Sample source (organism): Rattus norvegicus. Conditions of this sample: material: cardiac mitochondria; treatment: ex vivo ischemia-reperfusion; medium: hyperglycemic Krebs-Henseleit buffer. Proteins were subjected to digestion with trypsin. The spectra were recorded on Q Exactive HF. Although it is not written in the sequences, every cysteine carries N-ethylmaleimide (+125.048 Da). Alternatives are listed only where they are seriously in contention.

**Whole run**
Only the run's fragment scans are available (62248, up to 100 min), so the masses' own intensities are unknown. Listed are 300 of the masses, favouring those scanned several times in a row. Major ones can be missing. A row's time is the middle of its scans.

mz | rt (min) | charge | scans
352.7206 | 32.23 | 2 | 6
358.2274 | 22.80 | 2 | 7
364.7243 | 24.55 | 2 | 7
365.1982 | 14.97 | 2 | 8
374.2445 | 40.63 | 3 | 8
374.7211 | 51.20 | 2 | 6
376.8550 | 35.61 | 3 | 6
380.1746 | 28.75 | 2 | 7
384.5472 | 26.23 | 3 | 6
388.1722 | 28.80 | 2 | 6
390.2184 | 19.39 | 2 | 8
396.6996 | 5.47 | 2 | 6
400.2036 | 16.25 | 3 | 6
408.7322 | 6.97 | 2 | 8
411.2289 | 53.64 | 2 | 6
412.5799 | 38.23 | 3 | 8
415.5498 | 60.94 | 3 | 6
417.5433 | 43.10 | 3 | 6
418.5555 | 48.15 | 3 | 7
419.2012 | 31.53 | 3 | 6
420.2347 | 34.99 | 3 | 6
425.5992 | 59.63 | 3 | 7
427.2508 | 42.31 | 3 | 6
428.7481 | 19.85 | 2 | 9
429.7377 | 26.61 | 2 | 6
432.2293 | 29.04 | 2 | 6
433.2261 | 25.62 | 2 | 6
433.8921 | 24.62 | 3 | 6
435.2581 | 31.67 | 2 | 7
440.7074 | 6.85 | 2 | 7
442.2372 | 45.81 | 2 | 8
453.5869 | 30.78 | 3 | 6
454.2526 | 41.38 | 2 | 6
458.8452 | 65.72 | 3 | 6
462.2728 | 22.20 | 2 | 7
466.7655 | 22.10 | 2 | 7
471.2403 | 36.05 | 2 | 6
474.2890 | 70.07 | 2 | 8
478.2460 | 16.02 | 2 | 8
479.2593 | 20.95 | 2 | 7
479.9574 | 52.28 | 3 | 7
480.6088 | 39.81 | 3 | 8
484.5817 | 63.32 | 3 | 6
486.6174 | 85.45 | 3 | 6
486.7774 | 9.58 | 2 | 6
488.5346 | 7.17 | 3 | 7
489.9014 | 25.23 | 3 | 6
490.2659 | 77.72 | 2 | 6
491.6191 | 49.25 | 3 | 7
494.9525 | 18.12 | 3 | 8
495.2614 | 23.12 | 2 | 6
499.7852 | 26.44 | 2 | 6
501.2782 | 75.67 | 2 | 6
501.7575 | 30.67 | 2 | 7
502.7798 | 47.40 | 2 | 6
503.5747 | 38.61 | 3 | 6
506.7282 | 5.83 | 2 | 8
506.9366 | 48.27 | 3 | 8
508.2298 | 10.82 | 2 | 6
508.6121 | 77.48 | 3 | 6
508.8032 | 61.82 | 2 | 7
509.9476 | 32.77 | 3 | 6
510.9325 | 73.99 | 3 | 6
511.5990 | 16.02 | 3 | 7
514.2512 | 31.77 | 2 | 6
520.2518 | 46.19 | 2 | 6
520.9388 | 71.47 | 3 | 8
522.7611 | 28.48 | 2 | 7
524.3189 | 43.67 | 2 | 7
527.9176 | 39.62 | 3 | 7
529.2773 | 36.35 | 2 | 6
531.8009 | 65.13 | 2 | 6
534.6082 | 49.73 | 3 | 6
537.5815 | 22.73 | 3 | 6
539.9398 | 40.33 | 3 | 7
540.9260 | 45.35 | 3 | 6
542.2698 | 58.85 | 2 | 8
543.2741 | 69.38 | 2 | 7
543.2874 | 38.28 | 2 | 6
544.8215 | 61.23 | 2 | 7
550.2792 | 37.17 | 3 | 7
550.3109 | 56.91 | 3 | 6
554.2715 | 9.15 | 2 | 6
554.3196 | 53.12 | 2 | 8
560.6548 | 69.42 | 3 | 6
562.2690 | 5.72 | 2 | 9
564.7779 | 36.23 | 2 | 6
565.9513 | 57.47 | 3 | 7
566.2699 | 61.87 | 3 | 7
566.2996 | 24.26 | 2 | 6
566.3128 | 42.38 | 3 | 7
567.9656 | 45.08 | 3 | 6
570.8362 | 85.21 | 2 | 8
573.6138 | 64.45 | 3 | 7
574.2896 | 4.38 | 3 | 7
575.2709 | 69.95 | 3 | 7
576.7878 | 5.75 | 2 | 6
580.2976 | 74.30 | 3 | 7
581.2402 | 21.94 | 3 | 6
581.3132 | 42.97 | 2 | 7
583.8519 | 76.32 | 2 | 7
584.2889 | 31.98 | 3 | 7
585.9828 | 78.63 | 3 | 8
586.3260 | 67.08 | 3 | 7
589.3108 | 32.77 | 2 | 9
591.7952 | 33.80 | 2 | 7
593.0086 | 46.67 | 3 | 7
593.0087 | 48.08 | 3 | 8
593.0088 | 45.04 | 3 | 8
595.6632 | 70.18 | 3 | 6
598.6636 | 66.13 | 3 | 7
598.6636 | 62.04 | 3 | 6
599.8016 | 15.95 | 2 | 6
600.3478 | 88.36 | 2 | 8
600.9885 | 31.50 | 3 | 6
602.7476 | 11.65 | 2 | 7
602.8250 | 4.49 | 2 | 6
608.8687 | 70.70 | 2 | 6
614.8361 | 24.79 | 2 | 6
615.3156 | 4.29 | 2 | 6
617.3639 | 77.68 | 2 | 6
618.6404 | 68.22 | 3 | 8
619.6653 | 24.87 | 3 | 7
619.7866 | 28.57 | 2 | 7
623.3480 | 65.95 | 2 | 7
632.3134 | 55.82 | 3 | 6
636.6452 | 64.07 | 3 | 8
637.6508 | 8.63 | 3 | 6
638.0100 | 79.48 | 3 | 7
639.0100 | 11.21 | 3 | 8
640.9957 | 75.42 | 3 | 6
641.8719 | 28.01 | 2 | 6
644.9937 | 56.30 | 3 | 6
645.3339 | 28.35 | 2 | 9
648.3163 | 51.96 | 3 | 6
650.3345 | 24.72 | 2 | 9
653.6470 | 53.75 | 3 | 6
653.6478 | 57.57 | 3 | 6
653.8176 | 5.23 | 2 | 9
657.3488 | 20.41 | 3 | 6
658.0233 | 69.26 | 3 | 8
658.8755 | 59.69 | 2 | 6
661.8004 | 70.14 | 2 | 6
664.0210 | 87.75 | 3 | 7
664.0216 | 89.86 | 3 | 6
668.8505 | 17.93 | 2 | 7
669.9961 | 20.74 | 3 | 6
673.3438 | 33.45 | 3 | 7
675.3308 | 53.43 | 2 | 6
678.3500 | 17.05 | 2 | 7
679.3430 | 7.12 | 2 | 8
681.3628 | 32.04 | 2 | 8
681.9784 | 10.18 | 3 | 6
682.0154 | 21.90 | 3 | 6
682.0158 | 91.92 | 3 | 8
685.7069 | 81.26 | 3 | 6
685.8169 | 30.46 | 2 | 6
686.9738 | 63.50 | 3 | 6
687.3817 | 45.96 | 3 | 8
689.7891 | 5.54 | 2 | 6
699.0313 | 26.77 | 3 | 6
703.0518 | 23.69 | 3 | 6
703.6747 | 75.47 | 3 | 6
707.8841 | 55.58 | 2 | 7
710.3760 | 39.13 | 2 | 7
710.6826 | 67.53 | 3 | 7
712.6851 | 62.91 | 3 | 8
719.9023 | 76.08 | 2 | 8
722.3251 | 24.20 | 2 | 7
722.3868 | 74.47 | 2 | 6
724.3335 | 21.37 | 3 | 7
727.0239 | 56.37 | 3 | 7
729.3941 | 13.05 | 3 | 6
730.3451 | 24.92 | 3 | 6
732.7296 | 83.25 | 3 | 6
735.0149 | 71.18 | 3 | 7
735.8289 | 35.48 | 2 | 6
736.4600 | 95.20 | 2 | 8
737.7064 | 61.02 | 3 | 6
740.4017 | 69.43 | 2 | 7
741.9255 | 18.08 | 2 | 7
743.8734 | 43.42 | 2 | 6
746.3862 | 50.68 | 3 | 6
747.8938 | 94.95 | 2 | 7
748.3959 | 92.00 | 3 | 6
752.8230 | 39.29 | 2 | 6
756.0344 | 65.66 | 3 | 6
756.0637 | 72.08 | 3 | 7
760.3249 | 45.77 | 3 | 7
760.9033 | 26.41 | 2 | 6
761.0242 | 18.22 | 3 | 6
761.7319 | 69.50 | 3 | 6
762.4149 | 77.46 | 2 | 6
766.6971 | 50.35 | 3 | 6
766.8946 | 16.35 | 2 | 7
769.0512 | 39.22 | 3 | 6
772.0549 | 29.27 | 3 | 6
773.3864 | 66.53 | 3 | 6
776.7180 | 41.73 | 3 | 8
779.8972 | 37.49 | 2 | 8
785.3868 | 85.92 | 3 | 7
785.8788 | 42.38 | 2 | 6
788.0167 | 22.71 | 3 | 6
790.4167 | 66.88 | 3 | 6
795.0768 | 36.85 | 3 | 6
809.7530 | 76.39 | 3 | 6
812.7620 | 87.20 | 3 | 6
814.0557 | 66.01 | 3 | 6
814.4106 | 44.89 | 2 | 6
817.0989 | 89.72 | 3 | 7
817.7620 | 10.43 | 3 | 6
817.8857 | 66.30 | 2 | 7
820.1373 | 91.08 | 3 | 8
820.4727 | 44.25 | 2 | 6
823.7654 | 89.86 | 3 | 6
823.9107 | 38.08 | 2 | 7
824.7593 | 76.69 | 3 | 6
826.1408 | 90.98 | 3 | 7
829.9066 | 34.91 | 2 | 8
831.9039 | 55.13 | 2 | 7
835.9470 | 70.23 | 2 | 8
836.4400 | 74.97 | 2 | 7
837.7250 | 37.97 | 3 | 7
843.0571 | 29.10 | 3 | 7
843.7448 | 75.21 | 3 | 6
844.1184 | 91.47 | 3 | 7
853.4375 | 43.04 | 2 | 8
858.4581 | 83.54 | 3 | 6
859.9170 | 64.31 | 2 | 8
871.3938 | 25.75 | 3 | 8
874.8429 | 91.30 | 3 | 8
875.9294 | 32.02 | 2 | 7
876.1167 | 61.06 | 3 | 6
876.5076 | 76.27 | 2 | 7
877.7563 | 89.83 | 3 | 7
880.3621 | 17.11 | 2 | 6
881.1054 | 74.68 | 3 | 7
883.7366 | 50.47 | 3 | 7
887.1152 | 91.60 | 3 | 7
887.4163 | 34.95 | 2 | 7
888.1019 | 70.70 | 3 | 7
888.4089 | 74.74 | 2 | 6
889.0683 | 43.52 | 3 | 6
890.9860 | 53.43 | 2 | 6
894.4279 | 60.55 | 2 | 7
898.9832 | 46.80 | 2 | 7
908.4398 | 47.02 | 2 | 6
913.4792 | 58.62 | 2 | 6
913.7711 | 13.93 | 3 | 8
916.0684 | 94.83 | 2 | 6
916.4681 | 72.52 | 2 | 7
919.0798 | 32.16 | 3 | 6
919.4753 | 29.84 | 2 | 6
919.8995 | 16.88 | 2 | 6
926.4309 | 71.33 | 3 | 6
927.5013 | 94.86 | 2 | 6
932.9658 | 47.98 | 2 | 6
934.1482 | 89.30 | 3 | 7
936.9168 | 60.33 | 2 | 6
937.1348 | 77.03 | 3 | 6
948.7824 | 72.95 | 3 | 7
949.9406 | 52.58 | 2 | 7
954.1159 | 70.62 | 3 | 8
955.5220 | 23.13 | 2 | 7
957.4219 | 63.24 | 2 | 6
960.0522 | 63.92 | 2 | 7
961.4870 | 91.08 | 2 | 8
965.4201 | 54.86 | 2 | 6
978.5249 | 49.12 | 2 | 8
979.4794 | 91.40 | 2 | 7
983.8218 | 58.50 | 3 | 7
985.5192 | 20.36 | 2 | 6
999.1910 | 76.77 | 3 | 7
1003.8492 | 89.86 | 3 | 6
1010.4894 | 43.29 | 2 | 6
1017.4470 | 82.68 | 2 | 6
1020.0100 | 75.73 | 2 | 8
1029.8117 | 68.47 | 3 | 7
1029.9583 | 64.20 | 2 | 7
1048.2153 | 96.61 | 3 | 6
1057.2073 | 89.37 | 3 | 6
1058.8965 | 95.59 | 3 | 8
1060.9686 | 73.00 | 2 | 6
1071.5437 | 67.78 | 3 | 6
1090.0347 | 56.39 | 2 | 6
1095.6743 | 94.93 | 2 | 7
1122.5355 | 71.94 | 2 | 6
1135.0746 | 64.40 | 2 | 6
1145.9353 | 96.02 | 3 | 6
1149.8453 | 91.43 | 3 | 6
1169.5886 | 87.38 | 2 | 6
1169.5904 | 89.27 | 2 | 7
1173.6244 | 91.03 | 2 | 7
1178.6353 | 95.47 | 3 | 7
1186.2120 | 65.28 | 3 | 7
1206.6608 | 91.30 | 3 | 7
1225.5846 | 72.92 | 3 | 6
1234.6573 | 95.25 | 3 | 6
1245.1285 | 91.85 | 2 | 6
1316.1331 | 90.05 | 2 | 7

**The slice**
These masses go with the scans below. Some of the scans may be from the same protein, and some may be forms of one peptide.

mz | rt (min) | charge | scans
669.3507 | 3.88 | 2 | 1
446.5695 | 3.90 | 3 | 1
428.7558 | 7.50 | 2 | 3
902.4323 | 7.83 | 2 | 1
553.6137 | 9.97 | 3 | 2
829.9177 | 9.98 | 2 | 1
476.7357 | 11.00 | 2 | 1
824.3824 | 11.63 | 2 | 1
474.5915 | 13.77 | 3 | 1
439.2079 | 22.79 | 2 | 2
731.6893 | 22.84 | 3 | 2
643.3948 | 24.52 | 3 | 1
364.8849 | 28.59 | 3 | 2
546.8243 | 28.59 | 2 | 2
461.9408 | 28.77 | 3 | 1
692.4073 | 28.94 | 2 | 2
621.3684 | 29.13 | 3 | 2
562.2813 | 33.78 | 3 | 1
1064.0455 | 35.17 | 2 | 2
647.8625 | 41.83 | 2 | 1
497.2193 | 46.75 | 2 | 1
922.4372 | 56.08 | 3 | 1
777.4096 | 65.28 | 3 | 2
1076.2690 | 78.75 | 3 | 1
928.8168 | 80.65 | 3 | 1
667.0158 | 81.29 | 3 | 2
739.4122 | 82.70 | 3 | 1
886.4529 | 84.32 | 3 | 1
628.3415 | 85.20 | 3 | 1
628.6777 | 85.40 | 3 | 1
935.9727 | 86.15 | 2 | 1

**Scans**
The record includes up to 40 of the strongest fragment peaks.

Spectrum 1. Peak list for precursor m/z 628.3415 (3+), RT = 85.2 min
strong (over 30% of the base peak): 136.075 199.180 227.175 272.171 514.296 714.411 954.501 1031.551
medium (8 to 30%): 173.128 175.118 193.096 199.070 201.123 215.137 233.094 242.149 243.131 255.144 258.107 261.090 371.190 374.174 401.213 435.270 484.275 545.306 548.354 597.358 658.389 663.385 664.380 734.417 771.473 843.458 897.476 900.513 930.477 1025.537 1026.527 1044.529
Assigned peaks: 175.118 = y1; 272.171 = y2; 401.213 = y3; 514.296 = y4; 714.411 = y6; 843.458 = y7; 930.477 = y8; 1044.529 = y9; 227.175 = b2; 484.275 = b4; 597.358 = b5; 255.144 = y2-NH3; 1026.527 = y9-H2O; 199.180 = a2; 173.128 = int(SL-CO); 201.123 = int(SL); 215.137 = int(EI-CO); 243.131 = int(EI); 258.107 = int(QE)
Best match: LLQEILENSESLLEPR (almost certain, 99%)
Apparently also in the isolation window: IQEGVESLAGYADIFLR (3+), giving 242.149 = b2; 371.190 = b3; 435.270 = y3; 548.354 = y4; 734.417 = y6; 897.476 = y7; 954.501 = y8; 1025.537 = y9

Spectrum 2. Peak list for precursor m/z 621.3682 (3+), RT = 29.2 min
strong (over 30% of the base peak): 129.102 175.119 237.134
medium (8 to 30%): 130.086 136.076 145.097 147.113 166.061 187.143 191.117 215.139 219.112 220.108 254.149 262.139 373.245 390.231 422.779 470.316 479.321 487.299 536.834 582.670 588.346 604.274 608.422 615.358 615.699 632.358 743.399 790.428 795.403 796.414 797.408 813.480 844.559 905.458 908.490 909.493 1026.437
Assigned peaks: 147.113 = y1; 262.139 = y2; 390.231 = y3; 632.358 = y5; 790.428 = y7; 905.458 = y8; 813.480 = y14^2; 588.346 = y15^3; 237.134 = b2; 422.779 = b7^2; 479.321 = b8^2; 536.834 = b9^2; 129.102 = y1-H2O; 130.086 = y1-NH3; 470.316 = b8-H2O^2; 615.358 = precursor-H2O^3
Best match: VHLRPLKLDSALEKDK (almost certain, 99%)

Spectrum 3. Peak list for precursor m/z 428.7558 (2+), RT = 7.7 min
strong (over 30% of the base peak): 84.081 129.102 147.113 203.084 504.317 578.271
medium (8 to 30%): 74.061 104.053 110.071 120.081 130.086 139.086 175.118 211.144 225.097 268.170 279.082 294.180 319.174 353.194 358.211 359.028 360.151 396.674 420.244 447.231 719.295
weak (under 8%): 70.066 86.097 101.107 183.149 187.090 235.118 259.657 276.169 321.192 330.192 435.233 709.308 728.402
Assigned peaks: 147.113 = y1; 294.180 = y2; 504.317 = y4; 321.192 = y5^2; 728.402 = y6; 353.194 = b3; 129.102 = y1-H2O; 130.086 = y1-NH3; 276.169 = y2-H2O; 101.107 = a1; 420.244 = precursor-NH3^2; 358.211 = int(PLF); 435.233 = int(SHPL); 70.066 = immonium P; 84.081 = immonium K-NH3; 86.097 = immonium L/I; 110.071 = immonium H; 120.081 = immonium F
Best match: KSHPLFK (almost certain, 99%)
Apparently also in the isolation window: M(+15.99)MMQSGR (2+), giving 175.118 = y1; 279.082 = b2; 319.174 = y3; 447.231 = y4; 578.271 = y5; 709.308 = y6

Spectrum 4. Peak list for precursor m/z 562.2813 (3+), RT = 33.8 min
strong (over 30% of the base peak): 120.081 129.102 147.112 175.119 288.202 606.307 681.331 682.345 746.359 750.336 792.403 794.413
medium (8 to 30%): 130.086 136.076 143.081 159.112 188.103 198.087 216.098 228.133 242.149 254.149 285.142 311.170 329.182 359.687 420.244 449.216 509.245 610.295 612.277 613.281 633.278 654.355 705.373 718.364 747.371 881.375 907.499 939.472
Assigned peaks: 147.112 = y1; 420.244 = y4; 606.307 = y6; 705.373 = y7; 792.403 = y8; 939.472 = y9; 633.278 = b7; 746.359 = b8; 129.102 = y1-H2O; 130.086 = y1-NH3; 718.364 = a8; 228.133 = int(GGL); 120.081 = immonium F
Best match: TGRGM(+15.99)GGLFSVGETTAK (highly likely, 90%)
Apparently also in the isolation window: NTIIATGGYGR (2+), giving 175.119 = y1; 216.098 = b2; 329.182 = b3; 509.245 = y5; 610.295 = y6; 681.331 = y7; 794.413 = y8; 907.499 = y9

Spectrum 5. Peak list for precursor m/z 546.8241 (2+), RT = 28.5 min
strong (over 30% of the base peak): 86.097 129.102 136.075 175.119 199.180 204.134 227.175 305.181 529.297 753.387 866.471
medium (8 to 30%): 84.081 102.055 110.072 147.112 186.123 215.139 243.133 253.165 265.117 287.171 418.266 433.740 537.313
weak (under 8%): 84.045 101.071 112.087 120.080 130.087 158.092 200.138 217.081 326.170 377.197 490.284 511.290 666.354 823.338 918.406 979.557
Assigned peaks: 175.119 = y1; 537.313 = y4; 666.354 = y5; 753.387 = y6; 377.197 = y6^2; 866.471 = y7; 433.740 = y7^2; 979.557 = y8; 490.284 = y8^2; 227.175 = b2; 158.092 = y1-NH3; 199.180 = a2; 217.081 = int(SE); 84.045 = immonium E-H2O; 84.081 = immonium K-NH3; 86.097 = immonium L/I; 102.055 = immonium E; 112.087 = immonium R-NH3; 136.075 = immonium Y
Best match: ILISEAYKR (almost certain, 99%)

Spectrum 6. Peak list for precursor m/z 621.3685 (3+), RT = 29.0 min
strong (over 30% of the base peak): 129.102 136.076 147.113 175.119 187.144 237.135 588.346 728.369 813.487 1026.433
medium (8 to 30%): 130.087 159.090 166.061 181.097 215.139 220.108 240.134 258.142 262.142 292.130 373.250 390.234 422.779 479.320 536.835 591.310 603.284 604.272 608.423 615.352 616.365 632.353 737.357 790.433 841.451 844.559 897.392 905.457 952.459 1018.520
The same precursor as scan 2 and at about the same time. The peaks in common include scan 2's y1, y2, y3, y5, y7, y8, y14^2 and y15^3.
Assigned peaks: 147.113 = y1; 262.142 = y2; 390.234 = y3; 632.353 = y5; 790.433 = y7; 905.457 = y8; 813.487 = y14^2; 588.346 = y15^3; 237.135 = b2; 844.559 = b7; 422.779 = b7^2; 479.320 = b8^2; 536.835 = b9^2; 129.102 = y1-H2O; 130.087 = y1-NH3
Best match: VHLRPLKLDSALEKDK (almost certain, 99%)

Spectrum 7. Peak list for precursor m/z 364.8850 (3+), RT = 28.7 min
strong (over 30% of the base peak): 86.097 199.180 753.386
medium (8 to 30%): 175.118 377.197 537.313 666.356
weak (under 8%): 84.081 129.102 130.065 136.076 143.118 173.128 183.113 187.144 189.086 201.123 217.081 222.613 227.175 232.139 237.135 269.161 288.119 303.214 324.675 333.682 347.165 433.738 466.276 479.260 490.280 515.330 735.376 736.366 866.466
The same neutral mass as scan 5, in a different charge state and at about the same time. Shared peaks include that scan's y1, y4, y5, y6, y6^2, y7, y7^2 and y8^2.
Assigned peaks: 175.118 = y1; 303.214 = y2; 466.276 = y3; 537.313 = y4; 269.161 = y4^2; 666.356 = y5; 333.682 = y5^2; 753.386 = y6; 377.197 = y6^2; 866.466 = y7; 433.738 = y7^2; 490.280 = y8^2; 227.175 = b2; 324.675 = y5-H2O^2; 735.376 = y6-H2O; 736.366 = y6-NH3; 199.180 = a2; 173.128 = int(IS-CO); 183.113 = int(IS-H2O); 189.086 = int(SE-CO); 201.123 = int(IS); 217.081 = int(SE); 288.119 = int(SEA); 84.081 = immonium K-NH3; 86.097 = immonium L/I; 136.076 = immonium Y
Best match: ILISEAYKR (almost certain, 99%)

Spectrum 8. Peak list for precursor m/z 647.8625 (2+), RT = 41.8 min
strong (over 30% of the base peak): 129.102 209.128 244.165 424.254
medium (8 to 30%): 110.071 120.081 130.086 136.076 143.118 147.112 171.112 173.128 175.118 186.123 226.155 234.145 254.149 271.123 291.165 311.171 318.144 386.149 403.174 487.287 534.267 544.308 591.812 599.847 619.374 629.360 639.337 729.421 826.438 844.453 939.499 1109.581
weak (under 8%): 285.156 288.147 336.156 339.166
Assigned peaks: 147.112 = y1; 244.165 = y2; 939.499 = y8; 186.123 = b2; 129.102 = y1-H2O; 130.086 = y1-NH3; 226.155 = y2-H2O; 136.076 = immonium Y
Best match: GKGLGYAQYLPK (highly likely, 90%)

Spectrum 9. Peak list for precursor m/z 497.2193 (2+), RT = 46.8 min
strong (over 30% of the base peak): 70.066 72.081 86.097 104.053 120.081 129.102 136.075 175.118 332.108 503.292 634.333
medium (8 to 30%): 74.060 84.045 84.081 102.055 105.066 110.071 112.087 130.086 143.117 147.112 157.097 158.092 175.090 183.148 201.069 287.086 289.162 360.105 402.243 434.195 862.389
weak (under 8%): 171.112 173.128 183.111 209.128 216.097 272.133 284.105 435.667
Assigned peaks: 175.118 = y1; 289.162 = y3; 402.243 = y4; 503.292 = y5; 634.333 = y6; 862.389 = y7; 360.105 = b2; 158.092 = y1-NH3; 272.133 = y3-NH3; 332.108 = a2; 143.117 = int(LG-CO); 171.112 = int(LG); 74.060 = immonium T; 86.097 = immonium L/I; 104.053 = immonium M; 112.087 = immonium R-NH3
Best match: MCMTLGGR (almost certain, 99%)

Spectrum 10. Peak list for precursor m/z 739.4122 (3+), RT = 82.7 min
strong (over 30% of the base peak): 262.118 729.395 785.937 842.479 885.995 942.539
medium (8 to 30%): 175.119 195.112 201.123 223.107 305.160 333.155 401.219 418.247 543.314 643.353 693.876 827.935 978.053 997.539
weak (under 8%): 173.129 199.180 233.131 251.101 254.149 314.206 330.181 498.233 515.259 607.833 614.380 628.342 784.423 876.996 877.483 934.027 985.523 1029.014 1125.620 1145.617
Assigned peaks: 175.119 = y1; 543.314 = y10^2; 607.833 = y11^2; 643.353 = y12^2; 693.876 = y13^2; 729.395 = y14^2; 785.937 = y15^2; 842.479 = y16^2; 885.995 = y17^2; 942.539 = y18^2; 978.053 = y19^2; 262.118 = b3; 333.155 = b4; 876.996 = y17-H2O^2; 877.483 = y17-NH3^2; 934.027 = y18-NH3^2; 515.259 = b6-H2O; 628.342 = b7-H2O; 305.160 = a4; 173.129 = int(LS-CO); 195.112 = int(PP); 201.123 = int(LS); 314.206 = int(LSL)
Best match: GGFALSLLATAEAARPPGLFTR (almost certain, 99%)

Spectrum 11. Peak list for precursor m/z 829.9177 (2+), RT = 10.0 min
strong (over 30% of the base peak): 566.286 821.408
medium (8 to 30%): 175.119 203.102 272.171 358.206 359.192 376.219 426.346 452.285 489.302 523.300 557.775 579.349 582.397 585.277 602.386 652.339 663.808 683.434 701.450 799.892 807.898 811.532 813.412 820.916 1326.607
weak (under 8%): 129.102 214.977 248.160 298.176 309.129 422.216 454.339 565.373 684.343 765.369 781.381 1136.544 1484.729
Assigned peaks: 175.119 = y1; 523.300 = y4; 652.339 = y5; 781.381 = y6; 566.286 = y9^2; 203.102 = b2; 585.277 = b6; 1136.544 = b10; 1484.729 = b13; 557.775 = y9-NH3^2; 1326.607 = y11-NH3; 663.808 = y11-NH3^2; 298.176 = b3-H2O; 820.916 = precursor-H2O^2; 821.408 = precursor-NH3^2
Best match: TTLPDGHREEGKYR (almost certain, 99%)

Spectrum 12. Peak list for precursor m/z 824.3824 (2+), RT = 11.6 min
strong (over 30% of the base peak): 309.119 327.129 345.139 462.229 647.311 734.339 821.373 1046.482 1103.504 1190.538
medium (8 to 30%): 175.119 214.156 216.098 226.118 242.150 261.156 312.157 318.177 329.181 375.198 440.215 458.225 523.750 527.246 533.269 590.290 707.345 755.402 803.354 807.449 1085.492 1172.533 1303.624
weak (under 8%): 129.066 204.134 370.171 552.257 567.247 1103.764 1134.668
Assigned peaks: 204.134 = y2; 261.156 = y3; 318.177 = y4; 375.198 = y5; 462.229 = y6; 533.269 = y7; 590.290 = y8; 647.311 = y9; 734.339 = y10; 821.373 = y11; 1046.482 = y13; 523.750 = y13^2; 1103.504 = y14; 552.257 = y14^2; 1190.538 = y15; 1303.624 = y16; 345.139 = b3; 458.225 = b4; 803.354 = y11-H2O; 1085.492 = y14-H2O; 1172.533 = y15-H2O; 707.345 = y17-H2O^2; 327.129 = b3-H2O; 440.215 = b4-H2O; 527.246 = b5-H2O; 129.066 = int(GA); 214.156 = int(QL-CO); 216.098 = int(SQ); 226.118 = int(PQ); 242.150 = int(QL); 329.181 = int(SQL); 370.171 = int(SGPQ)
Best match: ESQLSGPQSSGGASGGGGK (almost certain, 99%)

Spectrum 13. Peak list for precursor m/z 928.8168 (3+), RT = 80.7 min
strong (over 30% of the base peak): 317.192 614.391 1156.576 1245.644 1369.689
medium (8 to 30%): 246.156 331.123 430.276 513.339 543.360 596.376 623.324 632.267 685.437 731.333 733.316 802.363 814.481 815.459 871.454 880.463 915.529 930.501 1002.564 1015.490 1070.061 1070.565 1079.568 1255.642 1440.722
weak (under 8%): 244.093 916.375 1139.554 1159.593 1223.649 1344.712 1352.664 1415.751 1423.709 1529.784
Assigned peaks: 246.156 = y2; 317.192 = y3; 430.276 = y4; 543.360 = y5; 685.437 = y7; 814.481 = y8; 1156.576 = y10; 1255.642 = y11; 1369.689 = y12; 1440.722 = y13; 513.339 = b5; 614.391 = b6; 915.529 = b9; 1002.564 = b10; 1245.644 = b13; 623.324 = b13^2; 1344.712 = b14; 1415.751 = b15; 1529.784 = b16; 1139.554 = y10-NH3; 1352.664 = y12-NH3; 1423.709 = y13-NH3; 596.376 = b6-H2O; 244.093 = int(NE); 331.123 = int(SGAD)
Best match: KLASLTPGFSGADVANVCNEAALIAAR (almost certain, 99%)

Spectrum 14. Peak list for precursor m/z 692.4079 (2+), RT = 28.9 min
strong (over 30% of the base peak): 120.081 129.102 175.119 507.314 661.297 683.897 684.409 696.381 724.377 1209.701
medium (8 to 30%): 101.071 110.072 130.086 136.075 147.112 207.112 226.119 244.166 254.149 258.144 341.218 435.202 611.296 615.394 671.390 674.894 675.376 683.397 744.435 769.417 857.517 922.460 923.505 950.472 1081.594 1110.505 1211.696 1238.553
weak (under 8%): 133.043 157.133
Assigned peaks: 175.119 = y1; 615.394 = y5; 744.435 = y6; 857.517 = y7; 507.314 = y8^2; 769.417 = b7; 1081.594 = b10; 1209.701 = b11; 129.102 = a2; 683.397 = precursor-H2O^2; 683.897 = precursor-NH3^2
Best match: GVVDRLEVVNKR (almost certain, 99%)

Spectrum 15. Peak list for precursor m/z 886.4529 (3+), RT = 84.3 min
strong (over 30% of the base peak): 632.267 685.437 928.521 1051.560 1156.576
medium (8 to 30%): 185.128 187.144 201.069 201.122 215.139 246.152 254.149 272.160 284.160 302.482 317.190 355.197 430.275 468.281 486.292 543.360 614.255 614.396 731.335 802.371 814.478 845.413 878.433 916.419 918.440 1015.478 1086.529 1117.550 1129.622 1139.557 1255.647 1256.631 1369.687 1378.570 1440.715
Assigned peaks: 246.152 = y2; 317.190 = y3; 430.275 = y4; 543.360 = y5; 614.396 = y6; 685.437 = y7; 814.478 = y8; 928.521 = y9; 1156.576 = y10; 1255.647 = y11; 1369.687 = y12; 1440.715 = y13; 185.128 = b2; 272.160 = b3; 486.292 = b5; 1117.550 = b12; 1139.557 = y10-NH3; 254.149 = b3-H2O; 468.281 = b5-H2O; 187.144 = int(LT-CO); 201.122 = int(SL); 215.139 = int(LT)
Best match: LASLTPGFSGADVANVCNEAALIAAR as its M+1 isotope (almost certain, 99%)

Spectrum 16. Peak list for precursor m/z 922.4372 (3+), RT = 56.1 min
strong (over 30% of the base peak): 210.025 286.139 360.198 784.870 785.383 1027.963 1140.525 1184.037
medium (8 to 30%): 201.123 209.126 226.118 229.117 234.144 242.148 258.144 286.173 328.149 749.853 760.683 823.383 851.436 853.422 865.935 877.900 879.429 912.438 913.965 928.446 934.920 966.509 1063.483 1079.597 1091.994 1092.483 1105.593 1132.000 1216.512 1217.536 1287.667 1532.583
Assigned peaks: 360.198 = y4; 928.446 = y10; 784.870 = y17^2; 877.900 = y19^2; 934.920 = y20^2; 1027.963 = y21^2; 1063.483 = y22^2; 1091.994 = y23^2; 1140.525 = y24^2; 1184.037 = y25^2; 286.139 = b3; 1132.000 = y24-NH3^2; 879.429 = b9-H2O; 258.144 = a3; 201.123 = int(LS); 226.118 = int(PGA)
Best match: DGLLSPGAWNGEPGGEGSRPATPSDGAGR (highly likely, 90%)

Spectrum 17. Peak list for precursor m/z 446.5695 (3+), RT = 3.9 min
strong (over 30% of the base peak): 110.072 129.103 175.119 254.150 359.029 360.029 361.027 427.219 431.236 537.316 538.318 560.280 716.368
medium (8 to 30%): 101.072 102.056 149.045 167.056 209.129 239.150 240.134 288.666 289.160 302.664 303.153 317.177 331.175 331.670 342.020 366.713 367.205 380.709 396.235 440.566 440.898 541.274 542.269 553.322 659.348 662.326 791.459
Assigned peaks: 175.119 = y1; 431.236 = y4; 560.280 = y5; 659.348 = y6; 716.368 = y7; 427.219 = y8^2; 541.274 = y10^2; 542.269 = y5-H2O; 239.150 = b2-H2O; 240.134 = b2-NH3; 302.664 = b5-H2O^2; 303.153 = b5-NH3^2; 662.326 = b6-NH3; 331.175 = b6-H2O^2; 331.670 = b6-NH3^2; 380.709 = b7-H2O^2; 101.072 = a1; 440.566 = precursor-H2O^3; 440.898 = precursor-NH3^3; 102.056 = immonium E; 110.072 = immonium H
Best match: QKVEHGVEGAQR (almost certain, 99%)

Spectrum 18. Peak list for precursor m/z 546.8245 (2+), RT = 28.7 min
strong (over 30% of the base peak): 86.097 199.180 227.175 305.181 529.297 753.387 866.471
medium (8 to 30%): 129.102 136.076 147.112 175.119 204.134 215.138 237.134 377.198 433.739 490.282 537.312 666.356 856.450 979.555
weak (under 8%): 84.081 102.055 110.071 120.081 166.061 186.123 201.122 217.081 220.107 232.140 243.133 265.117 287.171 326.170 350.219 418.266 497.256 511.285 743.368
Same precursor as scan 5 and at about the same time. Shared peaks include scan 5's y4, y5, y6, y6^2, y7, y7^2, y8 and y8^2.
Assigned peaks: 175.119 = y1; 537.312 = y4; 666.356 = y5; 753.387 = y6; 377.198 = y6^2; 866.471 = y7; 433.739 = y7^2; 979.555 = y8; 490.282 = y8^2; 227.175 = b2; 199.180 = a2; 201.122 = int(IS); 217.081 = int(SE); 84.081 = immonium K-NH3; 86.097 = immonium L/I; 102.055 = immonium E; 136.076 = immonium Y
Best match: ILISEAYKR (almost certain, 99%)

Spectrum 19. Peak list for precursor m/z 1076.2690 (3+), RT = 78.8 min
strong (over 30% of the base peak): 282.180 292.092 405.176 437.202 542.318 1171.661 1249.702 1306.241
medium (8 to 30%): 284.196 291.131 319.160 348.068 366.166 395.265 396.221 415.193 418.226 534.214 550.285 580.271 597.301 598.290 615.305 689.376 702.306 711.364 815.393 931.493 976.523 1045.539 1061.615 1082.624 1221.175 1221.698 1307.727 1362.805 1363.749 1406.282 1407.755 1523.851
Assigned peaks: 931.493 = y8; 284.196 = b3
Best match: VALLLLEKEVLDKNDM(+15.99)VELLGPRPFTEK as its M+1 isotope (less likely, 35%)

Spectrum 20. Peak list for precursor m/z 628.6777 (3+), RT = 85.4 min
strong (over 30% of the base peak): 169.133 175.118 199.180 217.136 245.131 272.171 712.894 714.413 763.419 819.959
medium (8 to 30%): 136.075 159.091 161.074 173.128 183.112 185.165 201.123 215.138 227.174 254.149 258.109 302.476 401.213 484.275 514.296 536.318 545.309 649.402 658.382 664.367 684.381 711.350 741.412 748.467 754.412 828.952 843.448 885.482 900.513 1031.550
Assigned peaks: 175.118 = y1; 272.171 = y2; 401.213 = y3; 514.296 = y4; 714.413 = y6; 843.448 = y7; 227.174 = b2; 484.275 = b4; 199.180 = a2
Best match: LLQEILENSESLLEPR as its M+1 isotope (almost certain, 98%)

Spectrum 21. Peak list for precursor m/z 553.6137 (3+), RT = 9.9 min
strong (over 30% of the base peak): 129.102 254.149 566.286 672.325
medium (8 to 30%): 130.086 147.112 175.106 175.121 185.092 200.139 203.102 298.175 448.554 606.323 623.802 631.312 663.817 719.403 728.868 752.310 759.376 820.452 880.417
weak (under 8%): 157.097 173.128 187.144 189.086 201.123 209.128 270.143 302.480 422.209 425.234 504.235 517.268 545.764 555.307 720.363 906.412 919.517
Same neutral mass as scan 11, in a different charge state and at about the same time. The peaks in common include scan 11's b2, y1 and y9^2.
Assigned peaks: 175.121 = y1; 566.286 = y9^2; 623.802 = y10^2; 672.325 = y11^2; 448.554 = y11^3; 728.868 = y12^2; 203.102 = b2; 663.817 = y11-NH3^2; 185.092 = b2-H2O; 298.175 = b3-H2O; 175.106 = a2
Best match: TTLPDGHREEGKYR (highly likely, 90%)

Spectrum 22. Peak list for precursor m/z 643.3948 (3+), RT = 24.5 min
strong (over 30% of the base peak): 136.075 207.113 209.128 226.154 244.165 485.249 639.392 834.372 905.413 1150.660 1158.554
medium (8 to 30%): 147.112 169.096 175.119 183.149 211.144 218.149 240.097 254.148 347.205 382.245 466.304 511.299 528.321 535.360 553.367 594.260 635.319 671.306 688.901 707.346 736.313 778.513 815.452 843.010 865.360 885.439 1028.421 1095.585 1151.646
Assigned peaks: 147.112 = y1; 244.165 = y2; 553.367 = y5; 778.513 = y7; 511.299 = b5; 639.392 = b6; 1150.660 = b11; 843.010 = b16^2; 226.154 = y2-H2O; 535.360 = int(PKPIV)
Best match: SRVPAKPATLEPKPIVPK (highly likely, 90%)

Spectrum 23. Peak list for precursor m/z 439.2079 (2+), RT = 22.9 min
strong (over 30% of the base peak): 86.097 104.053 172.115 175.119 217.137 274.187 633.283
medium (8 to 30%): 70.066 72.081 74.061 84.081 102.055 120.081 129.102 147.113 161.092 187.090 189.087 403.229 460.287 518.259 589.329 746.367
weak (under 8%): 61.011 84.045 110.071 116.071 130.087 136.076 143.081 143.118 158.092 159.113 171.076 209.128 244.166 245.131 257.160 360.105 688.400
Assigned peaks: 175.119 = y1; 274.187 = y2; 403.229 = y3; 518.259 = y4; 633.283 = y5; 746.367 = y6; 245.131 = b2; 158.092 = y1-NH3; 257.160 = y2-NH3; 217.137 = a2; 360.105 = int(DDE); 72.081 = immonium V; 84.045 = immonium E-H2O; 86.097 = immonium L/I; 102.055 = immonium E; 104.053 = immonium M
Best match: MIDDEVR (almost certain, 99%)

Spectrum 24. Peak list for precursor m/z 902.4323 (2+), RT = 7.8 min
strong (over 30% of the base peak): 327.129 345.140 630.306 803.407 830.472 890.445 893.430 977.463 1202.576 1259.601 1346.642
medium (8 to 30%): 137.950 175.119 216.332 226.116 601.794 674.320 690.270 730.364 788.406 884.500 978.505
Relative to scan 12, this peptide measures about 156.10 Da heavier. The peaks in common include that scan's b3. Shifted by that mass, divided by the ion's charge: that scan's y9 to 803.407 (y10 here), y10 to 890.445 (y11 here), y11 to 977.463 (y12 here), y13 to 1202.576 (y14 here), y13^2 to 601.794 (y14^2 here).
Assigned peaks: 175.119 = y1; 803.407 = y10; 890.445 = y11; 977.463 = y12; 1202.576 = y14; 601.794 = y14^2; 1259.601 = y15; 630.306 = y15^2; 1346.642 = y16; 730.364 = y17^2; 345.140 = b3; 327.129 = b3-H2O; 893.430 = precursor-H2O^2; 226.116 = int(PQ)
Best match: ESQLSGPQSSGGASGGGGKR (highly likely, 90%)

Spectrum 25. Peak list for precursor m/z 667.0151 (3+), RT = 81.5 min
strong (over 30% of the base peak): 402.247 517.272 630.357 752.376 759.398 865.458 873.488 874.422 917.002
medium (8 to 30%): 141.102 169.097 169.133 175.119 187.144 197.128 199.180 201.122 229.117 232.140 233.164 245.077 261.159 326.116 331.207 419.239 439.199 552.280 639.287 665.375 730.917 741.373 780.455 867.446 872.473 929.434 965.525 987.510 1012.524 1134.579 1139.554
Assigned peaks: 175.119 = y1; 232.140 = y2; 331.207 = y3; 402.247 = y4; 517.272 = y5; 630.357 = y6; 759.398 = y7; 874.422 = y8; 987.510 = y9; 1134.579 = y10; 639.287 = b5; 752.376 = b6; 865.458 = b7; 1012.524 = b8; 141.102 = int(AP-CO); 169.097 = int(AP); 201.122 = int(ID-CO); 229.117 = int(ID); 233.164 = int(LF-CO); 245.077 = int(DE); 261.159 = int(LF); 326.116 = int(PC); 439.199 = int(PCI); 552.280 = int(PCIL)
Best match: KNAPCILFIDEIDAVGR (almost certain, 99%)

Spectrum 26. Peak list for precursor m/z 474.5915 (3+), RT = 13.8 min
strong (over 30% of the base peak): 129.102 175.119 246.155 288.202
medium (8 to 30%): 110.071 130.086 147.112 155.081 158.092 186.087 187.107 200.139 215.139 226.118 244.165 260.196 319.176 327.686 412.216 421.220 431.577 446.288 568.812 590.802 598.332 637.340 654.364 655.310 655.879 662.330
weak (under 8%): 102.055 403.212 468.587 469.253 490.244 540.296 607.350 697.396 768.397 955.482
Assigned peaks: 175.119 = y1; 654.364 = y5; 327.686 = y5^2; 540.296 = y10^2; 568.812 = y11^2; 431.577 = y12^3; 655.310 = b7; 768.397 = b8; 158.092 = y1-NH3; 637.340 = y5-NH3; 319.176 = y5-NH3^2; 102.055 = a1; 468.587 = precursor-H2O^3
Best match: ERGPGTGLPERPR (highly likely, 90%)

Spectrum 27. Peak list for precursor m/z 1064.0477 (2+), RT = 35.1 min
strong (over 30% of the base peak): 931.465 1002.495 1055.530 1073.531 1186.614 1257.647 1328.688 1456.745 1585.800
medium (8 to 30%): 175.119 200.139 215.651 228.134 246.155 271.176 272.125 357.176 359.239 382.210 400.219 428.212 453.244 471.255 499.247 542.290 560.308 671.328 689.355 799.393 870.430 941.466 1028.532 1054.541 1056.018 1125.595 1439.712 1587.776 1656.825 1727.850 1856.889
Assigned peaks: 175.119 = y1; 246.155 = y2; 359.239 = y3; 560.308 = y5; 689.355 = y6; 931.465 = y8; 1002.495 = y9; 1073.531 = y10; 1186.614 = y11; 1257.647 = y12; 1328.688 = y13; 1456.745 = y14; 1585.800 = y15; 1656.825 = y16; 1727.850 = y17; 1856.889 = y18; 1028.532 = y20^2; 200.139 = b2; 271.176 = b3; 400.219 = b4; 471.255 = b5; 542.290 = b6; 671.328 = b7; 799.393 = b8; 870.430 = b9; 941.466 = b10; 1054.541 = b11; 1125.595 = b12; 1439.712 = y14-NH3; 382.210 = b4-H2O; 453.244 = b5-H2O; 1055.530 = precursor-NH3^2; 228.134 = int(NI); 272.125 = int(AEA)
Best match: AKAEAAEQAALAANQESNIAR (almost certain, 99%)

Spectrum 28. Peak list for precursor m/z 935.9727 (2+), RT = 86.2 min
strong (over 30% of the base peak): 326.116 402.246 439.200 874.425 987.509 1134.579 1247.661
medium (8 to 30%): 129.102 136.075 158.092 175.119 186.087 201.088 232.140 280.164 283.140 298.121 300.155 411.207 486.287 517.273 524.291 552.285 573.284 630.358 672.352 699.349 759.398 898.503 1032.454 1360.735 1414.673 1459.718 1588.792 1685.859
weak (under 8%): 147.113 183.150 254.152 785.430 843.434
Relative to scan 25, this peptide measures about 128.09 Da lighter. The peaks in common include scan 25's y2, y4, y5, y6, y7, y8, y9 and y10.
Assigned peaks: 175.119 = y1; 232.140 = y2; 402.246 = y4; 517.273 = y5; 630.358 = y6; 759.398 = y7; 874.425 = y8; 987.509 = y9; 1134.579 = y10; 1247.661 = y11; 1360.735 = y12; 1588.792 = y13; 1685.859 = y14; 843.434 = y14^2; 186.087 = b2; 283.140 = b3; 158.092 = a2; 298.121 = int(PC-CO); 300.155 = int(IDA); 326.116 = int(PC); 439.200 = int(PCI); 552.285 = int(PCIL); 699.349 = int(PCILF)
Best match: NAPCILFIDEIDAVGR (almost certain, 99%)

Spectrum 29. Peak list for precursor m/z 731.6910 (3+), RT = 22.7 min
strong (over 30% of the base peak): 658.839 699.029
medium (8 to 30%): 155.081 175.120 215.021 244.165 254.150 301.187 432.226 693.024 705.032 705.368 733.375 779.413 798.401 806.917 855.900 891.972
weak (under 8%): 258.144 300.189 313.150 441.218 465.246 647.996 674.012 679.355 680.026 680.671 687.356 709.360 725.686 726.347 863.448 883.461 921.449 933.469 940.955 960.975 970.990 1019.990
Assigned peaks: 175.120 = y1; 441.218 = y3; 779.413 = y6; 855.900 = y13^2; 940.955 = y15^2; 1019.990 = y17^2; 155.081 = b2; 313.150 = b4; 709.360 = b8; 806.917 = y13-H3PO4^2; 863.448 = y14-H3PO4^2; 891.972 = y15-H3PO4^2; 970.990 = y17-H3PO4^2; 465.246 = b6-H2O; 658.839 = b13-H3PO4^2; 960.975 = b18-H3PO4^2; 699.029 = precursor-H3PO4^3; 725.686 = precursor-H2O^3
Best match: GPGTGLPERPRES(+79.97)PQLHER (highly likely, 90%)

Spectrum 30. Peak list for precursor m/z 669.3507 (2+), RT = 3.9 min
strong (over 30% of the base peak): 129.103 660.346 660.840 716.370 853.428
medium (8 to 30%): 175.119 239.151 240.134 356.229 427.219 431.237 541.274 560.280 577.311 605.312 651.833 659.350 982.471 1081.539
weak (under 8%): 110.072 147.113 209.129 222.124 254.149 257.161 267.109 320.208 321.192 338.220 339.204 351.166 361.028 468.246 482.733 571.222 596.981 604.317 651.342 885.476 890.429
The same neutral mass as scan 17, in a different charge state and at about the same time. The peaks in common include scan 17's y1, y4, y5, y6, y7, y8^2 and y10^2.
Assigned peaks: 175.119 = y1; 431.237 = y4; 560.280 = y5; 659.350 = y6; 716.370 = y7; 853.428 = y8; 427.219 = y8^2; 982.471 = y9; 1081.539 = y10; 541.274 = y10^2; 257.161 = b2; 356.229 = b3; 482.733 = y9-H2O^2; 239.151 = b2-H2O; 240.134 = b2-NH3; 338.220 = b3-H2O; 339.204 = b3-NH3; 468.246 = b4-NH3; 604.317 = b5-H2O; 890.429 = b8-NH3; 660.346 = precursor-H2O^2; 660.840 = precursor-NH3^2; 267.109 = int(EH); 110.072 = immonium H
Best match: QKVEHGVEGAQR (almost certain, 99%)

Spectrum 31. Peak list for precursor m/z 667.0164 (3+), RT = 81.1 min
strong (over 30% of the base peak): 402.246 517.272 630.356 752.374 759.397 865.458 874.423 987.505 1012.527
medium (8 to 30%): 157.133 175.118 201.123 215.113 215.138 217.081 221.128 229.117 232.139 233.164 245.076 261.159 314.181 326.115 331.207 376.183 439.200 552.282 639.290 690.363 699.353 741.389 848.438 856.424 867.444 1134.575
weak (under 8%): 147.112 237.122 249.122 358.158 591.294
The same precursor as scan 25 and at about the same time. The peaks in common include that scan's y3, y4, y5, y6, y7, y8, y9 and y10.
Assigned peaks: 175.118 = y1; 232.139 = y2; 331.207 = y3; 402.246 = y4; 517.272 = y5; 630.356 = y6; 759.397 = y7; 874.423 = y8; 987.505 = y9; 1134.575 = y10; 314.181 = b3; 639.290 = b5; 752.374 = b6; 865.458 = b7; 1012.527 = b8; 215.113 = y2-NH3; 741.389 = y7-H2O; 848.438 = b7-NH3; 201.123 = int(ID-CO); 217.081 = int(DE-CO); 229.117 = int(ID); 233.164 = int(LF-CO); 245.076 = int(DE); 261.159 = int(LF); 326.115 = int(PC); 358.158 = int(IDE); 376.183 = int(FID); 439.200 = int(PCI); 552.282 = int(PCIL); 699.353 = int(PCILF)
Best match: KNAPCILFIDEIDAVGR (almost certain, 99%)

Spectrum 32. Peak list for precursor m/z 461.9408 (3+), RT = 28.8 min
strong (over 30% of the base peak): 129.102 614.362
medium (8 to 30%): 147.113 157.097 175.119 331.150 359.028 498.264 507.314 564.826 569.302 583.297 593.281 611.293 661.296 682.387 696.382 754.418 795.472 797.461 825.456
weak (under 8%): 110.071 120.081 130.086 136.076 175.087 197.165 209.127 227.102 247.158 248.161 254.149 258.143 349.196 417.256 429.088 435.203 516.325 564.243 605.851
Assigned peaks: 175.119 = y1; 417.256 = y3; 516.325 = y4; 507.314 = y8^2; 564.826 = y9^2; 614.362 = y10^2; 157.097 = b2; 605.851 = y10-NH3^2; 129.102 = a2
Best match: GVVDRLEVVNKR (almost certain, 99%)

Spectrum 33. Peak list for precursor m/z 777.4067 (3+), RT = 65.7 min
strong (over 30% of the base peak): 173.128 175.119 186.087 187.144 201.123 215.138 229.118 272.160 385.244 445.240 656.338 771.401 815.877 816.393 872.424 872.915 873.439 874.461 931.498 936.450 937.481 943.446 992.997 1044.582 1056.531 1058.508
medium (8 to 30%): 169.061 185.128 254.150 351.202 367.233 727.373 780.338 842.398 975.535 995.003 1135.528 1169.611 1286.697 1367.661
Assigned peaks: 874.461 = y7; 931.498 = y8; 1044.582 = y9; 1286.697 = y11; 873.439 = y15^2; 937.481 = y16^2; 995.003 = y17^2; 229.118 = b2; 201.123 = a2; 771.401 = precursor-H2O^3
Best match: EVLDKNDMVELLGPRPFTEK (highly likely, 90%)

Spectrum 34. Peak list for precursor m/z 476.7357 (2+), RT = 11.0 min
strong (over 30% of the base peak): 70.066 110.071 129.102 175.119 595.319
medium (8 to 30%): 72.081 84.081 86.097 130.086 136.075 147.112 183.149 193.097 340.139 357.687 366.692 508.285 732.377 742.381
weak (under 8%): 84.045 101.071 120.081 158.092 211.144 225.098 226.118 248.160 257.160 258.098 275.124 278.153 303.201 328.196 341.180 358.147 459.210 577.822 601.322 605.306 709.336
Assigned peaks: 175.119 = y1; 508.285 = y4; 595.319 = y5; 732.377 = y6; 366.692 = y6^2; 358.147 = b3; 158.092 = y1-NH3; 257.160 = y2-NH3; 328.196 = y3-NH3; 357.687 = y6-H2O^2; 193.097 = a2; 225.098 = int(HS); 72.081 = immonium V; 110.071 = immonium H; 136.075 = immonium Y
Best match: GYHSYAVR (almost certain, 99%)

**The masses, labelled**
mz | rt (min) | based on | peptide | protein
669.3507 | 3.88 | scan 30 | QKVEHGVEGAQR | Jph2
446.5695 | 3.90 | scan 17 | QKVEHGVEGAQR | Jph2
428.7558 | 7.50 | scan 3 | KSHPLFK | Mt-cyb
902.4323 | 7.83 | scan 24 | ESQLSGPQSSGGASGGGGKR | Afg3l2
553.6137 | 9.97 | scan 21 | TTLPDGHREEGKYR | Jph2
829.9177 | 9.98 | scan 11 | TTLPDGHREEGKYR | Jph2
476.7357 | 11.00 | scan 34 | GYHSYAVR | Jph2
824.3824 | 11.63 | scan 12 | ESQLSGPQSSGGASGGGGK | Afg3l2
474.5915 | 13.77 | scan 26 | ERGPGTGLPERPR | Jph2
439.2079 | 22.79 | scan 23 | MIDDEVR | Afg3l2
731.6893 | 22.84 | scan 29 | GPGTGLPERPRES(+79.97)PQLHER | Jph2
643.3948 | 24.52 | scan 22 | SRVPAKPATLEPKPIVPK | Jph2
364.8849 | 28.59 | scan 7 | ILISEAYKR | Afg3l2
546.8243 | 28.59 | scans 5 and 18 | ILISEAYKR | Afg3l2
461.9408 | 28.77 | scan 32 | GVVDRLEVVNKR | Afg3l2
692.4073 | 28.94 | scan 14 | GVVDRLEVVNKR | Afg3l2
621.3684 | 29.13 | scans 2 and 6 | VHLRPLKLDSALEKDK | Afg3l2
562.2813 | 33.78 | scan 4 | TGRGM(+15.99)GGLFSVGETTAK | Afg3l2
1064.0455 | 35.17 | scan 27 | AKAEAAEQAALAANQESNIAR | Jph2
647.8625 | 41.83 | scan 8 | GKGLGYAQYLPK | Afg3l2
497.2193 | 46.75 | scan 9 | MCMTLGGR | Afg3l2
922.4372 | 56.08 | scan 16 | DGLLSPGAWNGEPGGEGSRPATPSDGAGR | Jph2
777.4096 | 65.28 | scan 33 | EVLDKNDMVELLGPRPFTEK | Afg3l2
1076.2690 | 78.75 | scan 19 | VALLLLEKEVLDKNDM(+15.99)VELLGPRPFTEK as its M+1 isotope (only a guess) | Afg3l2, if the peptide is right
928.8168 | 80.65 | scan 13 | KLASLTPGFSGADVANVCNEAALIAAR | Afg3l2
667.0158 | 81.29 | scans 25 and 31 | KNAPCILFIDEIDAVGR | Afg3l2
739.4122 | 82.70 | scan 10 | GGFALSLLATAEAARPPGLFTR | Jph2
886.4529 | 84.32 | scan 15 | LASLTPGFSGADVANVCNEAALIAAR as its M+1 isotope | Afg3l2
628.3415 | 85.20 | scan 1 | LLQEILENSESLLEPR | Jph2
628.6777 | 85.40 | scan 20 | LLQEILENSESLLEPR as its M+1 isotope | Jph2
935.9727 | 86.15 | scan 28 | NAPCILFIDEIDAVGR | Afg3l2

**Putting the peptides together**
- Scans 1, 10, 11, 16, 17, 20, 21, 22, 26, 27, 29, 30 and 34: 10 peptides of Junctophilin-2 (Jph2, Q2PS20). These scans cover residues 195-216, 323-336, 358-369, 390-410, 432-468, 497-525, 558-565 and 609-626 of its 692 residues.
- Scans 2, 4, 5, 6, 7, 8, 9, 12, 13, 14, 15, 18, 23, 24, 25, 28, 31, 32 and 33: 14 peptides of AFG3 like matrix AAA peptidase subunit 2 (Afg3l2, F1LN92). These scans cover residues 98-117, 182-193, 280-296, 397-413, 488-503, 507-533, 599-610, 624-631, 695-710 and 733-752 of its 802 residues. Scan 19 may belong here too.